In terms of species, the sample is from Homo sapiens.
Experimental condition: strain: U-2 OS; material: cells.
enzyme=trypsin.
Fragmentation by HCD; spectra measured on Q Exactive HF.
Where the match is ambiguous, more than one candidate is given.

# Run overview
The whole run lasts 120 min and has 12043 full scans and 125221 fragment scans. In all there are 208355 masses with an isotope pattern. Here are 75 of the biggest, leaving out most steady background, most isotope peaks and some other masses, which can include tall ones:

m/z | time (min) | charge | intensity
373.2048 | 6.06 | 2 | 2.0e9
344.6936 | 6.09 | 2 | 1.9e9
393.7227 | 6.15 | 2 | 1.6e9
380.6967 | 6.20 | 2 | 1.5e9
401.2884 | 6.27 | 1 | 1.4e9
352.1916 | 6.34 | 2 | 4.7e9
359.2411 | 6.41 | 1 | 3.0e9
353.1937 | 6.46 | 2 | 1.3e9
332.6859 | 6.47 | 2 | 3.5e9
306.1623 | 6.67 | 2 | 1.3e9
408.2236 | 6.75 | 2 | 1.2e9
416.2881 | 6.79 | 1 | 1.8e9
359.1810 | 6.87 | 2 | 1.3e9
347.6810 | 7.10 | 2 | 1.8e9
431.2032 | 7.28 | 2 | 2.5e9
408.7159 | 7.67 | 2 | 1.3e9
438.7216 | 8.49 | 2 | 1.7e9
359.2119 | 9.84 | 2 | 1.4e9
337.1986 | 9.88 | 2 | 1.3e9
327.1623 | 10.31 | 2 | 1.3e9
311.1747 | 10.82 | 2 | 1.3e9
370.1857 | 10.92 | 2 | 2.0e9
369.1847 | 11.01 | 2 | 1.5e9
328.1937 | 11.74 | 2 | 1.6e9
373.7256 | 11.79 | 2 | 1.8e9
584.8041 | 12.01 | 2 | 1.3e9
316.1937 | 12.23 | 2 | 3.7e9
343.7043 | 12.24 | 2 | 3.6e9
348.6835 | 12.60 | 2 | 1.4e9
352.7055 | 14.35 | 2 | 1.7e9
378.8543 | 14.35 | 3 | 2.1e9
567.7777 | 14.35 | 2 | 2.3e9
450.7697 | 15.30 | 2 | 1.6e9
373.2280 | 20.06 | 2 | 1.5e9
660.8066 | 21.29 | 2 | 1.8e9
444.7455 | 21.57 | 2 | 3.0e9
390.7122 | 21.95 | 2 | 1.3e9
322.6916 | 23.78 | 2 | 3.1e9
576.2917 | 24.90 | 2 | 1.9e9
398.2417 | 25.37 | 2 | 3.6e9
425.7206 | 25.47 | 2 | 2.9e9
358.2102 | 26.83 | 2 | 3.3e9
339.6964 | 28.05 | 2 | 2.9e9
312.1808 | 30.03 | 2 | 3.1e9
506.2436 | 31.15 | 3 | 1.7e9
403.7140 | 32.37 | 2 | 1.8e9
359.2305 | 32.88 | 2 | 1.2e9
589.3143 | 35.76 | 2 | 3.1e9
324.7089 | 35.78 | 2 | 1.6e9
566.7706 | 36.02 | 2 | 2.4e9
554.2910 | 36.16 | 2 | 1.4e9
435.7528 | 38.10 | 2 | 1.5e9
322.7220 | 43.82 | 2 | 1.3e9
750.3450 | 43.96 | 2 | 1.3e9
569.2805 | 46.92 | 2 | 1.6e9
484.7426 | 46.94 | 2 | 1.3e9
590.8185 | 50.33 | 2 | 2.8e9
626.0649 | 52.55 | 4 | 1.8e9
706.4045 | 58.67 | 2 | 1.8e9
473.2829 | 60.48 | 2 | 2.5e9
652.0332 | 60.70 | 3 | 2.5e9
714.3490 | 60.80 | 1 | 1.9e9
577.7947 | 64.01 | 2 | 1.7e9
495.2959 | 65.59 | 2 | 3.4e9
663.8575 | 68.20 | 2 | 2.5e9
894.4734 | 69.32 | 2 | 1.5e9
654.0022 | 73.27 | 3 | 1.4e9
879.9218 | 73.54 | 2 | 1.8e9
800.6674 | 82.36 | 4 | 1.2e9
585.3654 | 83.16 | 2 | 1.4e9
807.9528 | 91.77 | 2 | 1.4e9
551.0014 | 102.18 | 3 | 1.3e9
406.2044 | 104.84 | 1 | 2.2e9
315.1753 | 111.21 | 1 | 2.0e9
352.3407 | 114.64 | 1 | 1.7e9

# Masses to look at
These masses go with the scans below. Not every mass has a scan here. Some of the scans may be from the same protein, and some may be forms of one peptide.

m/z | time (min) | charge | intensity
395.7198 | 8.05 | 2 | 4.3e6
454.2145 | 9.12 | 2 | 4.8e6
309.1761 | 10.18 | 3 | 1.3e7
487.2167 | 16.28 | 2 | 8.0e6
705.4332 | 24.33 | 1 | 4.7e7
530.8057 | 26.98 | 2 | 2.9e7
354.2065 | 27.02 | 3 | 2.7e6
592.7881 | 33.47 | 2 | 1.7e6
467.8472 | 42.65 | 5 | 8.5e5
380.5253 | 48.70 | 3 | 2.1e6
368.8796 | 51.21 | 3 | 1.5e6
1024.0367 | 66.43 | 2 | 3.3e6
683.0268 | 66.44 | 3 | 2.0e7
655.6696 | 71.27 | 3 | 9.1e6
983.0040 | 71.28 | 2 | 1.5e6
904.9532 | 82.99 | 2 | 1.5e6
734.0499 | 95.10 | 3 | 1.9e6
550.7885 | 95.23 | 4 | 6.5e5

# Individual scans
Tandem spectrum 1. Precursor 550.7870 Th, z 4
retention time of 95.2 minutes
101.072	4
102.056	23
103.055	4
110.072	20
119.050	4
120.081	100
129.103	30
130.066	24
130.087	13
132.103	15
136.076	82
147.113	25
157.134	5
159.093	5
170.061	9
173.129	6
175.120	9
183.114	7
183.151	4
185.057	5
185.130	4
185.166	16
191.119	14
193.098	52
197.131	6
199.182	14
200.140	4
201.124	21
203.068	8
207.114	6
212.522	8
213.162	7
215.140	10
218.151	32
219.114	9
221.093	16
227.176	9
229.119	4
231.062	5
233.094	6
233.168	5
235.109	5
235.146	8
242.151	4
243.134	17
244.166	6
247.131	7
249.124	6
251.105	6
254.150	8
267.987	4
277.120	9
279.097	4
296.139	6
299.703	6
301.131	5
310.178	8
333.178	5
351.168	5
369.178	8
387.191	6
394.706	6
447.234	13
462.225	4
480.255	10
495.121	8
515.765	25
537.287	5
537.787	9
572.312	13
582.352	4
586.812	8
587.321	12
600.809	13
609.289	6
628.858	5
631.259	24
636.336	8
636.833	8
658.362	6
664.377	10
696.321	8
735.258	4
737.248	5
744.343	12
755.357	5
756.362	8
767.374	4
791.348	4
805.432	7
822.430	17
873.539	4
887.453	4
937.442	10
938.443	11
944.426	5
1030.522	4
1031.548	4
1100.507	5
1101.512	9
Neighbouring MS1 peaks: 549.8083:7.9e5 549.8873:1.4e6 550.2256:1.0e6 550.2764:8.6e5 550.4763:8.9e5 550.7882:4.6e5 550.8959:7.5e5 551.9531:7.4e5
ID: KEEEDLEALIAHFQTLDAK
Est. probability: 0.99
Peaks accounted for: 101.072 -> imm Q | 102.056 -> imm E | 110.072 -> imm H | 120.081 -> imm F | 129.103 -> y1-H2O | 130.087 -> y1-NH3 | 147.113 -> y1 | 200.140 -> y2-H2O | 201.124 -> y2-NH3 | 218.151 -> y2 | 333.178 -> y3 | 369.178 -> b3-H2O | 387.191 -> b3 | 480.255 -> y8^2 | 515.765 -> y9^2 | 572.312 -> y10^2 | 628.858 -> y11^2 | 631.259 -> b5 | 664.377 -> y12^2 | 744.343 -> b6 | 822.430 -> y7 | 944.426 -> b8 | 1030.522 -> y9

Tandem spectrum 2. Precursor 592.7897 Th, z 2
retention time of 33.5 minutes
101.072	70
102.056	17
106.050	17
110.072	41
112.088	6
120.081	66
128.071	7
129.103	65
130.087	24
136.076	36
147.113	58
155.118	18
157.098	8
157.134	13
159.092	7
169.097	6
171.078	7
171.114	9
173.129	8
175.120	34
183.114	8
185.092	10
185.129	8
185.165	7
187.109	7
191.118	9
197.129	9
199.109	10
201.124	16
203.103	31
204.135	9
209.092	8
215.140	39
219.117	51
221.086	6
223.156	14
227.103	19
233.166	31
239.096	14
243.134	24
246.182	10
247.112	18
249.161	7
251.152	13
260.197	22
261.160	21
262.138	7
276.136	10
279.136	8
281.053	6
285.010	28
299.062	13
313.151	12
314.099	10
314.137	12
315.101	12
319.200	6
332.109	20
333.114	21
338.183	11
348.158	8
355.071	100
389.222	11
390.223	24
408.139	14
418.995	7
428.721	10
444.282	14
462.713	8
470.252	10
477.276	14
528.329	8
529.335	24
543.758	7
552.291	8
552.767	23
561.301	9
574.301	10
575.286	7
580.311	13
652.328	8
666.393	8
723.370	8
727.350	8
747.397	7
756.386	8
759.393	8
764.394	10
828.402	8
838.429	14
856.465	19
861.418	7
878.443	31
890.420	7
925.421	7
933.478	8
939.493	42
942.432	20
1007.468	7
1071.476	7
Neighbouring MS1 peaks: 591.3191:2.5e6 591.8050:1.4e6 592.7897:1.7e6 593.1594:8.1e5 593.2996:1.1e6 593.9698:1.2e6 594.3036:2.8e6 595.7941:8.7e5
ID: LENTM(+15.99)ELYR
Est. probability: 0.90
Peaks accounted for: 102.056 -> imm E | 112.088 -> imm R-NH3 | 136.076 -> imm Y | 175.120 -> y1 | 215.140 -> a2 | 243.134 -> b2 | 338.183 -> y2 | 462.713 -> y7-H2O^2 | 580.311 -> y4 | 727.350 -> y5 | 764.394 -> y6-CH4SO | 828.402 -> y6 | 878.443 -> y7-CH4SO | 925.421 -> y7-NH3 | 942.432 -> y7 | 1071.476 -> y8

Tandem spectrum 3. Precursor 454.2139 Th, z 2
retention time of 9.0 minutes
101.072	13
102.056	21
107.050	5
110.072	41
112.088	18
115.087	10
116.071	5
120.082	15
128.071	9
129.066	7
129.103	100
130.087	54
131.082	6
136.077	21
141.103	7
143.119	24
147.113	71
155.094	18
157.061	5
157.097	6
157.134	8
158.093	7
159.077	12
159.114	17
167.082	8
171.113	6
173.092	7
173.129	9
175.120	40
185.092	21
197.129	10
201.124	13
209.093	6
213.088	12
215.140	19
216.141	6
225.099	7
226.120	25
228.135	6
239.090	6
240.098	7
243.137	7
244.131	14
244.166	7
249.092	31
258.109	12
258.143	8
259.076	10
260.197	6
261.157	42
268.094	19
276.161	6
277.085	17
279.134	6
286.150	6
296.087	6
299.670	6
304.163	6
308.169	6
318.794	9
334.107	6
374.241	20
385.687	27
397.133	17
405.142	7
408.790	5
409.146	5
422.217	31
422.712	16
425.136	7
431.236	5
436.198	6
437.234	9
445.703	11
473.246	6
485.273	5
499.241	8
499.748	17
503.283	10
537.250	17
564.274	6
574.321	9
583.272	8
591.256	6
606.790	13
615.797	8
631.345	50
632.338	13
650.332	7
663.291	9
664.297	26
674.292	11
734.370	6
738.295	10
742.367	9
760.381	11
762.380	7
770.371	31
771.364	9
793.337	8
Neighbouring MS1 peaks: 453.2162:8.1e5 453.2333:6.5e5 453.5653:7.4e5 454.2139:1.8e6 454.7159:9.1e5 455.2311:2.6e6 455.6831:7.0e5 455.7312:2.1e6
ID: M(+15.99)EGAEINK
Est. probability: 0.99
Peaks accounted for: 102.056 -> imm E | 129.103 -> y1-H2O | 130.087 -> y1-NH3 | 147.113 -> y1 | 213.088 -> b2-CH4SO | 240.098 -> internal-EGA-H2O | 243.137 -> y4-H2O^2 | 244.131 -> y2-NH3 | 249.092 -> a2 | 258.109 -> internal-EGA | 259.076 -> b2-H2O | 261.157 -> y2 | 277.085 -> b2 | 334.107 -> b3 | 374.241 -> y3 | 405.142 -> b4 | 422.217 -> precursor-CH4SO^2 | 445.703 -> precursor-NH3^2 | 485.273 -> y4-H2O | 503.283 -> y4 | 574.321 -> y5 | 583.272 -> b6-CH4SO | 631.345 -> y6 | 742.367 -> y7-H2O | 760.381 -> y7

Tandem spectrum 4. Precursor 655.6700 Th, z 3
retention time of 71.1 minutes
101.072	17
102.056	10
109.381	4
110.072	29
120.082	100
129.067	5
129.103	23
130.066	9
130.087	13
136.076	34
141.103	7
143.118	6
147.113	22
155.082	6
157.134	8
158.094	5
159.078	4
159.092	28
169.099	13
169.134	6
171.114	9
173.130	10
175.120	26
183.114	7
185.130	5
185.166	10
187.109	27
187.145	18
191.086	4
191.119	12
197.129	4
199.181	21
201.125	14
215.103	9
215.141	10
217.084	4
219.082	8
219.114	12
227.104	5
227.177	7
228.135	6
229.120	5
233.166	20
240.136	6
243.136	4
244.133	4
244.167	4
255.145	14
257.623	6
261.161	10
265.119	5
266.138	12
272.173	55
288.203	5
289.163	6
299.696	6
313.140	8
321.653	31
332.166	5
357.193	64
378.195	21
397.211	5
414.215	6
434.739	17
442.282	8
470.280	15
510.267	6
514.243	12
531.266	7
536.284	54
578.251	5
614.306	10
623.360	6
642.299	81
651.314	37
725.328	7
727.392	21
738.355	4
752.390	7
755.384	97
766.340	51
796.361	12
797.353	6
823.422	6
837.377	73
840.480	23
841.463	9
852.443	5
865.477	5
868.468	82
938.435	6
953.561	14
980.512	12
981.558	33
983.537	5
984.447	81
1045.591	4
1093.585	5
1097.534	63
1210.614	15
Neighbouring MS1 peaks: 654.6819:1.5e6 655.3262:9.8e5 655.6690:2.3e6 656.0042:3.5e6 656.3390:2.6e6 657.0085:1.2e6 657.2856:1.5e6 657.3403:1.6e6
ID: RNENQLIIFADDTYPR
Est. probability: 0.99
Peaks accounted for: 101.072 -> imm Q | 102.056 -> imm E | 120.082 -> imm F | 136.076 -> imm Y | 158.094 -> y1-NH3 | 175.120 -> y1 | 191.119 -> internal-FA-CO | 199.181 -> internal-LI-CO | 217.084 -> internal-DT | 219.114 -> internal-FA | 227.177 -> internal-LI | 233.166 -> internal-IF-CO | 255.145 -> y2-NH3 | 257.623 -> b4^2 | 261.161 -> internal-IF | 265.119 -> internal-TY | 272.173 -> y2 | 313.140 -> b5-NH3^2 | 321.653 -> b5^2 | 378.195 -> b6^2 | 434.739 -> b7^2 | 514.243 -> b4 | 536.284 -> y4 | 614.306 -> a5 | 642.299 -> b5 | 651.314 -> y5 | 727.392 -> a6 | 738.355 -> b6-NH3 | 755.384 -> b6 | 766.340 -> y6 | 837.377 -> y7 | 868.468 -> b7 | 953.561 -> a8 | 981.558 -> b8 | 984.447 -> y8 | 1097.534 -> y9 | 1210.614 -> y10

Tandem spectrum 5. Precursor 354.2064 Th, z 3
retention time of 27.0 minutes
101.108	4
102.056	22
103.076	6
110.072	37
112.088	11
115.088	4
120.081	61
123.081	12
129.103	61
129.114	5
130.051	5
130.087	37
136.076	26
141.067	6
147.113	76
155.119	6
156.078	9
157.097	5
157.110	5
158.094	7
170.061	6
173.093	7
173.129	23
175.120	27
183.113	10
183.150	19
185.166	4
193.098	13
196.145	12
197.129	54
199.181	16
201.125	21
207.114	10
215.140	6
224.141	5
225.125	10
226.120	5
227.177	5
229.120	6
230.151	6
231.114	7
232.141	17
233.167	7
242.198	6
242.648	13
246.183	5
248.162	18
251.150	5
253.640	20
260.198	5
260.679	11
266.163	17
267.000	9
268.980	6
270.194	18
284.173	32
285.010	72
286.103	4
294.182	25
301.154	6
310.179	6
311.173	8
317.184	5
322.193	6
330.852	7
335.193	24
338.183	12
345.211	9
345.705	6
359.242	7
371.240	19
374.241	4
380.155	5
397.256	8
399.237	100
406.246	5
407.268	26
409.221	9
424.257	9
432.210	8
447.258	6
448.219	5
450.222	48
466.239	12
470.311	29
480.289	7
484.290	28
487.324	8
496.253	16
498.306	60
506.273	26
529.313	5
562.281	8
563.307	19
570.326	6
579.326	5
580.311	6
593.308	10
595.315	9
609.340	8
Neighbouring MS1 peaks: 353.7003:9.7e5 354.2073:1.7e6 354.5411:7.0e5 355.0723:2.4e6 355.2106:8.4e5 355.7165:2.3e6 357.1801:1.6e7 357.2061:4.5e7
ID: RLEVLDSTK
Est. probability: 0.99
Peaks accounted for: 101.108 -> imm K | 102.056 -> imm E | 112.088 -> imm R-NH3 | 129.103 -> y1-H2O | 129.114 -> a1 | 130.087 -> y1-NH3 | 147.113 -> y1 | 230.151 -> y2-H2O | 242.198 -> a2 | 248.162 -> y2 | 270.194 -> b2 | 317.184 -> y3-H2O | 335.193 -> y3 | 371.240 -> a3 | 399.237 -> b3 | 432.210 -> y4-H2O | 450.222 -> y4 | 470.311 -> a4 | 498.306 -> b4 | 563.307 -> y5

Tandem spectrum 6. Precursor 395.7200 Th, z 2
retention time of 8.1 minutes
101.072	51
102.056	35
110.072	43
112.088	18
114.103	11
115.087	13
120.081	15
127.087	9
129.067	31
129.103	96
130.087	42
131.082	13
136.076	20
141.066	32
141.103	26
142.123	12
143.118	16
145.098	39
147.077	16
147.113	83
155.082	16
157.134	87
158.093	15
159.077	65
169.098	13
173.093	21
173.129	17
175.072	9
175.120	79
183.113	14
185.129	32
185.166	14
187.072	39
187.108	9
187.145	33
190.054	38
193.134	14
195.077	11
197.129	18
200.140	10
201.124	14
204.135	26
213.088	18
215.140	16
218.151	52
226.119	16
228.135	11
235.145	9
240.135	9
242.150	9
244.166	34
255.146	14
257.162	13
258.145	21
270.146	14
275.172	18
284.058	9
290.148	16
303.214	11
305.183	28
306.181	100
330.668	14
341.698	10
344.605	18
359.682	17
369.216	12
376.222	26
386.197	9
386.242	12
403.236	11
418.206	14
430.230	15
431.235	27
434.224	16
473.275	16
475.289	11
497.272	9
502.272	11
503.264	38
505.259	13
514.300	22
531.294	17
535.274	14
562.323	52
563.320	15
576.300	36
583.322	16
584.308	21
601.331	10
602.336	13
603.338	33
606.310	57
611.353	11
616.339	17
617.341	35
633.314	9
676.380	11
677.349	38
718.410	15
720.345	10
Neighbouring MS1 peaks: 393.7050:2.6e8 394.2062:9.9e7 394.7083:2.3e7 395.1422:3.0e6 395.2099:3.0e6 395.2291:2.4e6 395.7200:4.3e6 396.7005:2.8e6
ID: LTAEATGK
Est. probability: 0.85
Other candidates: ITAEATGK (confidence 0.10)
Fragments explained for the first candidate: 102.056 -> imm E | 129.103 -> y1-H2O | 130.087 -> y1-NH3 | 147.113 -> y1 | 187.108 -> y2-NH3 | 187.145 -> a2 | 197.129 -> b2-H2O | 204.135 -> y2 | 215.140 -> b2 | 305.183 -> y3 | 330.668 -> y7-NH3^2 | 376.222 -> y4 | 505.259 -> y5 | 576.300 -> y6 | 677.349 -> y7

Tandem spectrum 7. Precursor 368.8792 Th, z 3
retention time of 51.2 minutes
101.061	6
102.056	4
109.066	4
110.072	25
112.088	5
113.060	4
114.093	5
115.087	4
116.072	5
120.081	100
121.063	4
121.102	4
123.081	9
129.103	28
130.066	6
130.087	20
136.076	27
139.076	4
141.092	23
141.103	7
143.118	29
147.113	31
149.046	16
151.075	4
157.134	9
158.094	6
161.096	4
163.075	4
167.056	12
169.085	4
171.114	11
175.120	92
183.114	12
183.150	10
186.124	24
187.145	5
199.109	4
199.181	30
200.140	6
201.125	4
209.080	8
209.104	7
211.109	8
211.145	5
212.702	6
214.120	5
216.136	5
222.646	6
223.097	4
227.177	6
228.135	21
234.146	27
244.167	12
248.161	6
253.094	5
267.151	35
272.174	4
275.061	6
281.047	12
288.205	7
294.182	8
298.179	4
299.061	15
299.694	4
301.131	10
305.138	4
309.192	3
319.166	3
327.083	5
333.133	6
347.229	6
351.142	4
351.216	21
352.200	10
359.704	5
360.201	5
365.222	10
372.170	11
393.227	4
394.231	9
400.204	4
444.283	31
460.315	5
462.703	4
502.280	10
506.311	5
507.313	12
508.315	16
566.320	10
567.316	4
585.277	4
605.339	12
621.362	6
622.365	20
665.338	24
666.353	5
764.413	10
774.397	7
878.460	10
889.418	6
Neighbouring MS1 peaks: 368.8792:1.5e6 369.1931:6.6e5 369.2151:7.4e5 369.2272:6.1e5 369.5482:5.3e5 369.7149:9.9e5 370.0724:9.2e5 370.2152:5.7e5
ID: LLNVYHAFK
Est. probability: 0.99
Peaks accounted for: 110.072 -> imm H | 120.081 -> imm F | 129.103 -> y1-H2O | 130.087 -> y1-NH3 | 136.076 -> imm Y | 147.113 -> y1 | 183.114 -> y3^2 | 199.181 -> a2 | 227.177 -> b2 | 294.182 -> y2 | 365.222 -> y3 | 372.170 -> internal-YHA | 502.280 -> y4 | 665.338 -> y5 | 764.413 -> y6 | 878.460 -> y7

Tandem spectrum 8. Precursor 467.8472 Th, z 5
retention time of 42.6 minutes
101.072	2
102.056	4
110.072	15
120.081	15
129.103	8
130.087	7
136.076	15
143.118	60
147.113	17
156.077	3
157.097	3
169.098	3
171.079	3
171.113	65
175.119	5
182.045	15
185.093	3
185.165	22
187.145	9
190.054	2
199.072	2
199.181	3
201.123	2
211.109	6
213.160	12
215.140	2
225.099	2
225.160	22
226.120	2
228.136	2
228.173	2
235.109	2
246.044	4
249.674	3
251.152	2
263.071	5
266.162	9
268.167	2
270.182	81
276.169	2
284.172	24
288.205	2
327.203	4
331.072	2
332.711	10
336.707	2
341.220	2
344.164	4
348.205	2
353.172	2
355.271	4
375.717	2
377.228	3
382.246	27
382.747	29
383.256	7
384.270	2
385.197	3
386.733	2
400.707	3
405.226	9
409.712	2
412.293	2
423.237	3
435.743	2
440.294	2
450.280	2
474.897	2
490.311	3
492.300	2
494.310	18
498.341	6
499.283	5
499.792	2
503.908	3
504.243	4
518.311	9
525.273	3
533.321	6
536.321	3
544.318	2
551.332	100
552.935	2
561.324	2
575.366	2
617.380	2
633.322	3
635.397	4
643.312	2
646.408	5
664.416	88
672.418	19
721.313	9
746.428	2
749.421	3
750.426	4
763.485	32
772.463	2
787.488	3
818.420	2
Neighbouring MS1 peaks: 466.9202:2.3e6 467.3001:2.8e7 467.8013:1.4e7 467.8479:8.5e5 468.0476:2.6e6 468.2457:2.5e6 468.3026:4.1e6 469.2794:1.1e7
ID: HLEHSTIIYEDPQHHPLLR
Est. probability: 0.90
Peaks accounted for: 101.072 -> imm Q | 102.056 -> imm E | 110.072 -> imm H | 136.076 -> imm Y | 175.119 -> y1 | 249.674 -> y4^2 | 251.152 -> b2 | 288.205 -> y2 | 344.164 -> b6-H2O^2 | 353.172 -> b6^2 | 386.733 -> y6^2 | 400.707 -> b7-H2O^2 | 409.712 -> b7^2 | 498.341 -> y4 | 499.283 -> y8^2 | 635.397 -> y5 | 772.463 -> y6 | 818.420 -> b7

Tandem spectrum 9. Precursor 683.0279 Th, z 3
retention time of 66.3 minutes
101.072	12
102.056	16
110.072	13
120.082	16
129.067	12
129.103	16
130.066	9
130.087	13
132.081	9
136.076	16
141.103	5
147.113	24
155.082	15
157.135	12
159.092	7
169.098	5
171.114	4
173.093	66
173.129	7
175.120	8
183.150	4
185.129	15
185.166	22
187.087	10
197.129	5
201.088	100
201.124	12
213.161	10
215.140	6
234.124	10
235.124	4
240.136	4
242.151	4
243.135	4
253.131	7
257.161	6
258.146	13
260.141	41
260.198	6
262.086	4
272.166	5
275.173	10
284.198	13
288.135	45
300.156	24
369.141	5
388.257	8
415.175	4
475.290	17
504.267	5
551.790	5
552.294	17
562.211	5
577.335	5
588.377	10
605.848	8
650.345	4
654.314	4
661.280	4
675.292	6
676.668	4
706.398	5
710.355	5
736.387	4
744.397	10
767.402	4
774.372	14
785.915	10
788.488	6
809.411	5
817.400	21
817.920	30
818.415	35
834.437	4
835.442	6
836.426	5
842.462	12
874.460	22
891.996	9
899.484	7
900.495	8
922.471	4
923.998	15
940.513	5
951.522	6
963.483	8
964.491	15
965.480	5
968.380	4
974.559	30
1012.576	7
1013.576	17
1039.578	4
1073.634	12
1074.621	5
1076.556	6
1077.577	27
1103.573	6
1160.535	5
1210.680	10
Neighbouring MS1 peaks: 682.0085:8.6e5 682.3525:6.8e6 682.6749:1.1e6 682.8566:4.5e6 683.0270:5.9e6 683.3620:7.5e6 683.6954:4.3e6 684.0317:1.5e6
ID: AEVIM(+15.99)NYHVGETVLSLQK
Est. probability: 0.99
Peaks accounted for: 101.072 -> imm Q | 102.056 -> imm E | 110.072 -> imm H | 129.103 -> y1-H2O | 130.087 -> y1-NH3 | 136.076 -> imm Y | 147.113 -> y1 | 173.093 -> a2 | 201.088 -> b2 | 257.161 -> y2-H2O | 258.146 -> y2-NH3 | 272.166 -> a3 | 275.173 -> y2 | 300.156 -> b3 | 388.257 -> y3 | 415.175 -> internal-NYH | 475.290 -> y4 | 562.211 -> internal-M(+15.99)NYH | 588.377 -> y5 | 605.848 -> y11^2 | 744.397 -> y13^2 | 785.915 -> y14-CH4SO^2 | 788.488 -> y7 | 809.411 -> y14-NH3^2 | 817.920 -> y14^2 | 818.415 -> y14^2 M+1 | 842.462 -> y15-CH4SO^2 | 874.460 -> y15^2 | 891.996 -> y16-CH4SO^2 | 900.495 -> y8-NH3 | 923.998 -> y16^2 | 974.559 -> y9 | 1073.634 -> y10 | 1210.680 -> y11

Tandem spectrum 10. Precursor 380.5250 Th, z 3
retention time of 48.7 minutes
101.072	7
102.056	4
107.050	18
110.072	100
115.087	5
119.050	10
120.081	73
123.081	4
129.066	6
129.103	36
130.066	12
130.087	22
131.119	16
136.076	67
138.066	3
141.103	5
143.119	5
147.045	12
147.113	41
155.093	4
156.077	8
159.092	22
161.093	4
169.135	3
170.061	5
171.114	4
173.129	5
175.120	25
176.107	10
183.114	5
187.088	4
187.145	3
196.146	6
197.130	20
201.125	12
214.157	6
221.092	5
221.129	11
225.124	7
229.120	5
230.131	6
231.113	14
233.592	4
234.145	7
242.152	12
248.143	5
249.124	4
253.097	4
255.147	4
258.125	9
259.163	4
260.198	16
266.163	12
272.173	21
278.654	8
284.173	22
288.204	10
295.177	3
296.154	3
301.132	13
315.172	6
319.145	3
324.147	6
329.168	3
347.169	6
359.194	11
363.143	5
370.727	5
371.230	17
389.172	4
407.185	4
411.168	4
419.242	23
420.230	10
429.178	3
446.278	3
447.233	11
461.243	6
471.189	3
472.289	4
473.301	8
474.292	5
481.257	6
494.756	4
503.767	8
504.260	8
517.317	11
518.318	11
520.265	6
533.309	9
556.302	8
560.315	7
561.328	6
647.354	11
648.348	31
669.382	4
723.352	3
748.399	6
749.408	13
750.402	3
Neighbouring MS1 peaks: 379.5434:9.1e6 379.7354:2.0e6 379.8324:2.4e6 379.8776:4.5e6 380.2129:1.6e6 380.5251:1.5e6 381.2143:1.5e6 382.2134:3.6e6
ID: HWM(+15.99)LHFPR
Est. probability: 0.99
Peaks accounted for: 110.072 -> imm H | 120.081 -> imm F | 159.092 -> imm W | 175.120 -> y1 | 255.147 -> y2-NH3 | 272.173 -> y2 | 278.654 -> y4^2 | 296.154 -> a2 | 324.147 -> b2 | 359.194 -> precursor-CH4SO^3 | 407.185 -> b3-CH4SO | 419.242 -> y3 | 556.302 -> y4 | 669.382 -> y5

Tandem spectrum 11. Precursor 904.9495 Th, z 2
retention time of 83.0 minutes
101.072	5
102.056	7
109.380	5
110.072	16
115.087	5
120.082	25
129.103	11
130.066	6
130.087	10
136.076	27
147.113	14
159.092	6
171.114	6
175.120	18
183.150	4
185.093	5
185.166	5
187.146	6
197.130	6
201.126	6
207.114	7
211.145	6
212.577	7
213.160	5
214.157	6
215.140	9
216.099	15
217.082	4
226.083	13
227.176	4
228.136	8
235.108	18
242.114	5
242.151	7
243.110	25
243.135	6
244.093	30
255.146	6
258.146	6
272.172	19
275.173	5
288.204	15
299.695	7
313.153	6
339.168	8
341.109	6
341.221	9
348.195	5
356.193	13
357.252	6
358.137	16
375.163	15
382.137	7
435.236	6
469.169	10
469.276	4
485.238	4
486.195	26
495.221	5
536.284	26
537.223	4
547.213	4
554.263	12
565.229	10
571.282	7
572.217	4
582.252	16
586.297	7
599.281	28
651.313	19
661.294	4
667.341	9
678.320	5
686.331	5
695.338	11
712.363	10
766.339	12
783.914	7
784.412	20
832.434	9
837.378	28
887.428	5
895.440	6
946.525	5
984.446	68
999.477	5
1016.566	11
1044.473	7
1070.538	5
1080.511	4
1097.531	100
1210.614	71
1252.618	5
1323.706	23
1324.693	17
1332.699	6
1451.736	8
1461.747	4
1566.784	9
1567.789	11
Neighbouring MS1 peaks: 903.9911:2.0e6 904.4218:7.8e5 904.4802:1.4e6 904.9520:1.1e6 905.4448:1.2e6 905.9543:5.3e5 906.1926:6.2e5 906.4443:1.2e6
Against scan 4, the neutral mass is about 156.10 Da lighter. Recurring here: scan 4's y2, y4, y5, y6, y7, y8, y9 and y10. Shifted by that mass: that scan's b4 to 358.137 (b3 here), b5 to 486.195 (b4 here), b6 to 599.281 (b5 here), b7 to 712.363 (b6 here).
ID: NENQLIIFADDTYPR
Est. probability: 0.99
Peaks accounted for: 101.072 -> imm Q | 102.056 -> imm E | 120.082 -> imm F | 136.076 -> imm Y | 175.120 -> y1 | 214.157 -> internal-QL-CO | 216.099 -> a2 | 217.082 -> internal-DT | 226.083 -> b2-H2O | 227.176 -> internal-LI | 242.151 -> internal-QL | 243.110 -> internal-NQ | 244.093 -> b2 | 255.146 -> y2-NH3 | 272.172 -> y2 | 341.109 -> b3-NH3 | 356.193 -> internal-NQL | 358.137 -> b3 | 435.236 -> y3 | 469.169 -> b4-NH3 | 469.276 -> internal-NQLI | 485.238 -> internal-ENQL | 486.195 -> b4 | 536.284 -> y4 | 571.282 -> a5 | 582.252 -> b5-NH3 | 599.281 -> b5 | 651.313 -> y5 | 695.338 -> b6-NH3 | 712.363 -> b6 | 766.339 -> y6 | 837.378 -> y7 | 984.446 -> y8 | 1080.511 -> y9-NH3 | 1097.531 -> y9 | 1210.614 -> y10 | 1323.706 -> y11

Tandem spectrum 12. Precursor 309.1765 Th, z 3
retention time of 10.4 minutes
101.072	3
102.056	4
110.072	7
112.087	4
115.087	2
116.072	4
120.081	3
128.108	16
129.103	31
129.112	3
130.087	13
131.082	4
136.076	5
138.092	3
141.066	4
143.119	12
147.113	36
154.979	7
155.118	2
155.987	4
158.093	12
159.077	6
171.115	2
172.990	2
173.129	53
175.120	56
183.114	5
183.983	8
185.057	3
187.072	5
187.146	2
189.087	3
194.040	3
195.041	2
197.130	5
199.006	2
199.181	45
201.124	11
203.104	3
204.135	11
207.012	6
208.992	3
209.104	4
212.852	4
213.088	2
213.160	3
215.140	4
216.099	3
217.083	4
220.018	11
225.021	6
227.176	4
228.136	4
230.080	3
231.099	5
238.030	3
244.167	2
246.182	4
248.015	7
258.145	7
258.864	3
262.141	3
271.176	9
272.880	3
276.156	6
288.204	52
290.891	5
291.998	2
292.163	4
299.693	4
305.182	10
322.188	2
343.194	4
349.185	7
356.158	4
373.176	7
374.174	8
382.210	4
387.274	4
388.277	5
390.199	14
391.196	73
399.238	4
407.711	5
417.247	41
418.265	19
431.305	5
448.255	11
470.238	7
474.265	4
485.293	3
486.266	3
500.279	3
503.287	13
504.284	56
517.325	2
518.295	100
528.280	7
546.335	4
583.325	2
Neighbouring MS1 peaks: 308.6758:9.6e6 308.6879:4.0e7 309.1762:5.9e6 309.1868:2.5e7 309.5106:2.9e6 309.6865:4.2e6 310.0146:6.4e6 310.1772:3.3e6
ID: TQLIAHDK
Est. probability: 0.70
Peaks accounted for: 101.072 -> imm Q | 110.072 -> imm H | 129.103 -> y1-H2O | 130.087 -> y1-NH3 | 147.113 -> y1 | 213.088 -> b2-NH3 | 262.141 -> y2 | 292.163 -> y5^2 | 343.194 -> b3 | 390.199 -> b7^2 | 470.238 -> y4 | 583.325 -> y5

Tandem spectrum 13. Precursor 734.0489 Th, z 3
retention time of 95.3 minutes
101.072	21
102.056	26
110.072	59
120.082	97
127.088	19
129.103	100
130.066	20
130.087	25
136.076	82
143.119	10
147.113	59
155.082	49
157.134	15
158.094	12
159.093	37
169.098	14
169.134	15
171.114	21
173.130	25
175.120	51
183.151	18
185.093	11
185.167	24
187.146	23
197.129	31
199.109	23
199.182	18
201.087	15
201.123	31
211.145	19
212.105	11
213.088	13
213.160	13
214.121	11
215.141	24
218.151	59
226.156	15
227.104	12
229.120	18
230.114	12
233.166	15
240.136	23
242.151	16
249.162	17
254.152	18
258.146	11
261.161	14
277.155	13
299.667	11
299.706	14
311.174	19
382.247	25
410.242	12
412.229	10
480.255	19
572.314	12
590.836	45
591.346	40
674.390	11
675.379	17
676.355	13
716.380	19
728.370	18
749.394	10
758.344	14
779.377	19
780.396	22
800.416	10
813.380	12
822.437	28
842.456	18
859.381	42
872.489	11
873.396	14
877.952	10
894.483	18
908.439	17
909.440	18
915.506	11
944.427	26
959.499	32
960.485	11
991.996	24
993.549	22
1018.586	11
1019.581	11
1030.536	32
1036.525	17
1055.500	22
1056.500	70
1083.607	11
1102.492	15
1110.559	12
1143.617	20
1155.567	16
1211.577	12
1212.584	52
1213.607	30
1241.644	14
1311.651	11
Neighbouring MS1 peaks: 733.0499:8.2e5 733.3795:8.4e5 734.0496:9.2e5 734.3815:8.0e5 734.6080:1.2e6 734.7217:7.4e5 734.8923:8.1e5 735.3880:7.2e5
The same neutral mass as scan 1, at another charge and at about the same time. Recurring here: scan 1's b8, y1, y2, y7, y8^2, y9 and y10^2.
ID: KEEEDLEALIAHFQTLDAK
Est. probability: 0.99
Peaks accounted for: 101.072 -> imm Q | 102.056 -> imm E | 110.072 -> imm H | 120.082 -> imm F | 129.103 -> y1-H2O | 130.087 -> y1-NH3 | 147.113 -> y1 | 185.093 -> b3-H2O^2 | 201.123 -> y2-NH3 | 218.151 -> y2 | 240.136 -> b2-H2O | 258.146 -> b2 | 480.255 -> y8^2 | 572.314 -> y10^2 | 675.379 -> y6 | 728.370 -> precursor-NH3^3 | 822.437 -> y7 | 873.396 -> b7 | 944.427 -> b8 | 959.499 -> y8 | 991.996 -> b17^2 | 1030.536 -> y9 | 1036.525 -> y18^2 | 1143.617 -> y10 | 1241.644 -> b11

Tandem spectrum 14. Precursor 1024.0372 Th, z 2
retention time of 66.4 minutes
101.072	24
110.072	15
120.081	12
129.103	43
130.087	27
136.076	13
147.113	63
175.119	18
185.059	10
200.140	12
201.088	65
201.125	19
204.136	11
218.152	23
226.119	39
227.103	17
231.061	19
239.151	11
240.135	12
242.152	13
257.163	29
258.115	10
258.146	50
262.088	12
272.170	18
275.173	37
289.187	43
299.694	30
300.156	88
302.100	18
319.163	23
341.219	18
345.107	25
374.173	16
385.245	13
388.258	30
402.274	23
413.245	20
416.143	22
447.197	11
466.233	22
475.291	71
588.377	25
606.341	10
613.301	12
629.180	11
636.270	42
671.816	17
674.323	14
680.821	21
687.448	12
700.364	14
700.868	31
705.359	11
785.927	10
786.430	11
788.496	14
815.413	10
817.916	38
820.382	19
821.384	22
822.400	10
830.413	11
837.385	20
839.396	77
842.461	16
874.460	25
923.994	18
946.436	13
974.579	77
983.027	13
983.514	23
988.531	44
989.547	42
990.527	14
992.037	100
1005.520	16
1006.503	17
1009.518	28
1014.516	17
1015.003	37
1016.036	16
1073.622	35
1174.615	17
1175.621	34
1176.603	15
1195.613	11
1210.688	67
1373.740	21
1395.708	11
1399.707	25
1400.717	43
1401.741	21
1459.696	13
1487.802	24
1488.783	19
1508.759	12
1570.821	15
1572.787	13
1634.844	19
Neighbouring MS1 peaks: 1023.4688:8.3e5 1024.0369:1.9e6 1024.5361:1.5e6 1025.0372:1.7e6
Same neutral mass as scan 9, at another charge and at about the same time. The peaks in common include that scan's y4, y5, y7, y10, y11, y14^2, y15^2 and y16^2.
ID: AEVIM(+15.99)NYHVGETVLSLQK
Est. probability: 0.99
Peaks accounted for: 101.072 -> imm Q | 110.072 -> imm H | 129.103 -> y1-H2O | 130.087 -> y1-NH3 | 136.076 -> imm Y | 147.113 -> y1 | 201.088 -> b2 | 257.163 -> y2-H2O | 258.146 -> y2-NH3 | 275.173 -> y2 | 300.156 -> b3 | 385.245 -> a4 | 388.258 -> y3 | 413.245 -> b4 | 475.291 -> y4 | 588.377 -> y5 | 671.816 -> b12-H2O^2 | 674.323 -> b6 | 680.821 -> b12^2 | 687.448 -> y6 | 788.496 -> y7 | 817.916 -> y14^2 | 830.413 -> b15^2 | 837.385 -> b7 | 842.461 -> y15-CH4SO^2 | 874.460 -> y15^2 | 923.994 -> y16^2 | 988.531 -> y17^2 | 992.037 -> precursor-CH4SO^2 | 1009.518 -> b9-CH4SO | 1073.622 -> y10 | 1210.688 -> y11 | 1373.740 -> y12 | 1395.708 -> b13-CH4SO | 1459.696 -> b13 | 1487.802 -> y13 | 1572.787 -> b14 | 1634.844 -> y14

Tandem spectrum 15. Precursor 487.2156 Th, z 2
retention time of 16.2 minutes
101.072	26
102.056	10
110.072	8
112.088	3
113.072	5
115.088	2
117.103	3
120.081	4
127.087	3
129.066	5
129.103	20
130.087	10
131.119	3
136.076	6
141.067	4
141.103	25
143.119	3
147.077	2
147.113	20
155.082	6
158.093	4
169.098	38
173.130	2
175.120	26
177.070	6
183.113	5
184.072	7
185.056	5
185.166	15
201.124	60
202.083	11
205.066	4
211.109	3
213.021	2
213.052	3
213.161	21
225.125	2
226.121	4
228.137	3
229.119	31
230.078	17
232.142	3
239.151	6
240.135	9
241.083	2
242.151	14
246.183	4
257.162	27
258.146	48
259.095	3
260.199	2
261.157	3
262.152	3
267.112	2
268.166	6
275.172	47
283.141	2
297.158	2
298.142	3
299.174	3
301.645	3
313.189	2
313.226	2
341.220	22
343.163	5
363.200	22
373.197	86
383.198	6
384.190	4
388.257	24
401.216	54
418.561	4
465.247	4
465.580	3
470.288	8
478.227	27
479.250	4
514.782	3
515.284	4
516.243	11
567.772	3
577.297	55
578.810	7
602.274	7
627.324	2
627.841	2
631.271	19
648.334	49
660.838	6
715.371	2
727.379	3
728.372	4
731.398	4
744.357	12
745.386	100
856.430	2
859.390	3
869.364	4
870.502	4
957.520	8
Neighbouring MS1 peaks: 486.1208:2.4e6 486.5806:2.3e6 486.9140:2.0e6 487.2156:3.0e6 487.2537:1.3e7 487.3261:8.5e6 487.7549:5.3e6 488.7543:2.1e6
ID: NDLDDPER
Est. probability: 0.90
Peaks accounted for: 102.056 -> imm E | 112.088 -> imm R-NH3 | 158.093 -> y1-NH3 | 175.120 -> y1 | 202.083 -> a2 | 213.052 -> b2-NH3 | 230.078 -> b2 | 343.163 -> b3 | 384.190 -> y3-NH3 | 401.216 -> y3 | 516.243 -> y4 | 631.271 -> y5 | 744.357 -> y6 | 859.390 -> y7

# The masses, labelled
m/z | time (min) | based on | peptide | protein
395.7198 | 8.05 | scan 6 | LTAEATGK | NCOA2 (or a close relative)
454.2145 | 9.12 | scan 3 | M(+15.99)EGAEINK | KIF2C
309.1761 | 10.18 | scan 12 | TQLIAHDK (uncertain) | DCAF7, if the peptide is right
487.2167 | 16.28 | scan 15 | NDLDDPER | SF3B3
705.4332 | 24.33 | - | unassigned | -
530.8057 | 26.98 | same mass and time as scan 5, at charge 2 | RLEVLDSTK | UQCRFS1 (or a close relative)
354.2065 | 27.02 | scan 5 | RLEVLDSTK | UQCRFS1 (or a close relative)
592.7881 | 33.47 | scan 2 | LENTM(+15.99)ELYR | PPIP5K2
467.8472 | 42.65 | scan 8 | HLEHSTIIYEDPQHHPLLR | DCAF7
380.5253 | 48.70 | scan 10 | HWM(+15.99)LHFPR | TMEM168
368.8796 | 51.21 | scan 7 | LLNVYHAFK | DHX15
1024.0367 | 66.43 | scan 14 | AEVIM(+15.99)NYHVGETVLSLQK | SF3B3
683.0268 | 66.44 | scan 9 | AEVIM(+15.99)NYHVGETVLSLQK | SF3B3
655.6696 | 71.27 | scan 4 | RNENQLIIFADDTYPR | SF3B3
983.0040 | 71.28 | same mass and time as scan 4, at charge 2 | RNENQLIIFADDTYPR | SF3B3
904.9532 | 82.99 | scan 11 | NENQLIIFADDTYPR | SF3B3
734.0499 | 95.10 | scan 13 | KEEEDLEALIAHFQTLDAK | KLHDC4
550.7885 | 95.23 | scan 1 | KEEEDLEALIAHFQTLDAK | KLHDC4

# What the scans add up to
- Scans 4, 9, 11, 14 and 15: 4 peptides of Splicing factor 3B subunit 3 (SF3B3, Q15393). These scans cover residues 276-283, 1016-1031 and 1089-1106 of its 1217 residues.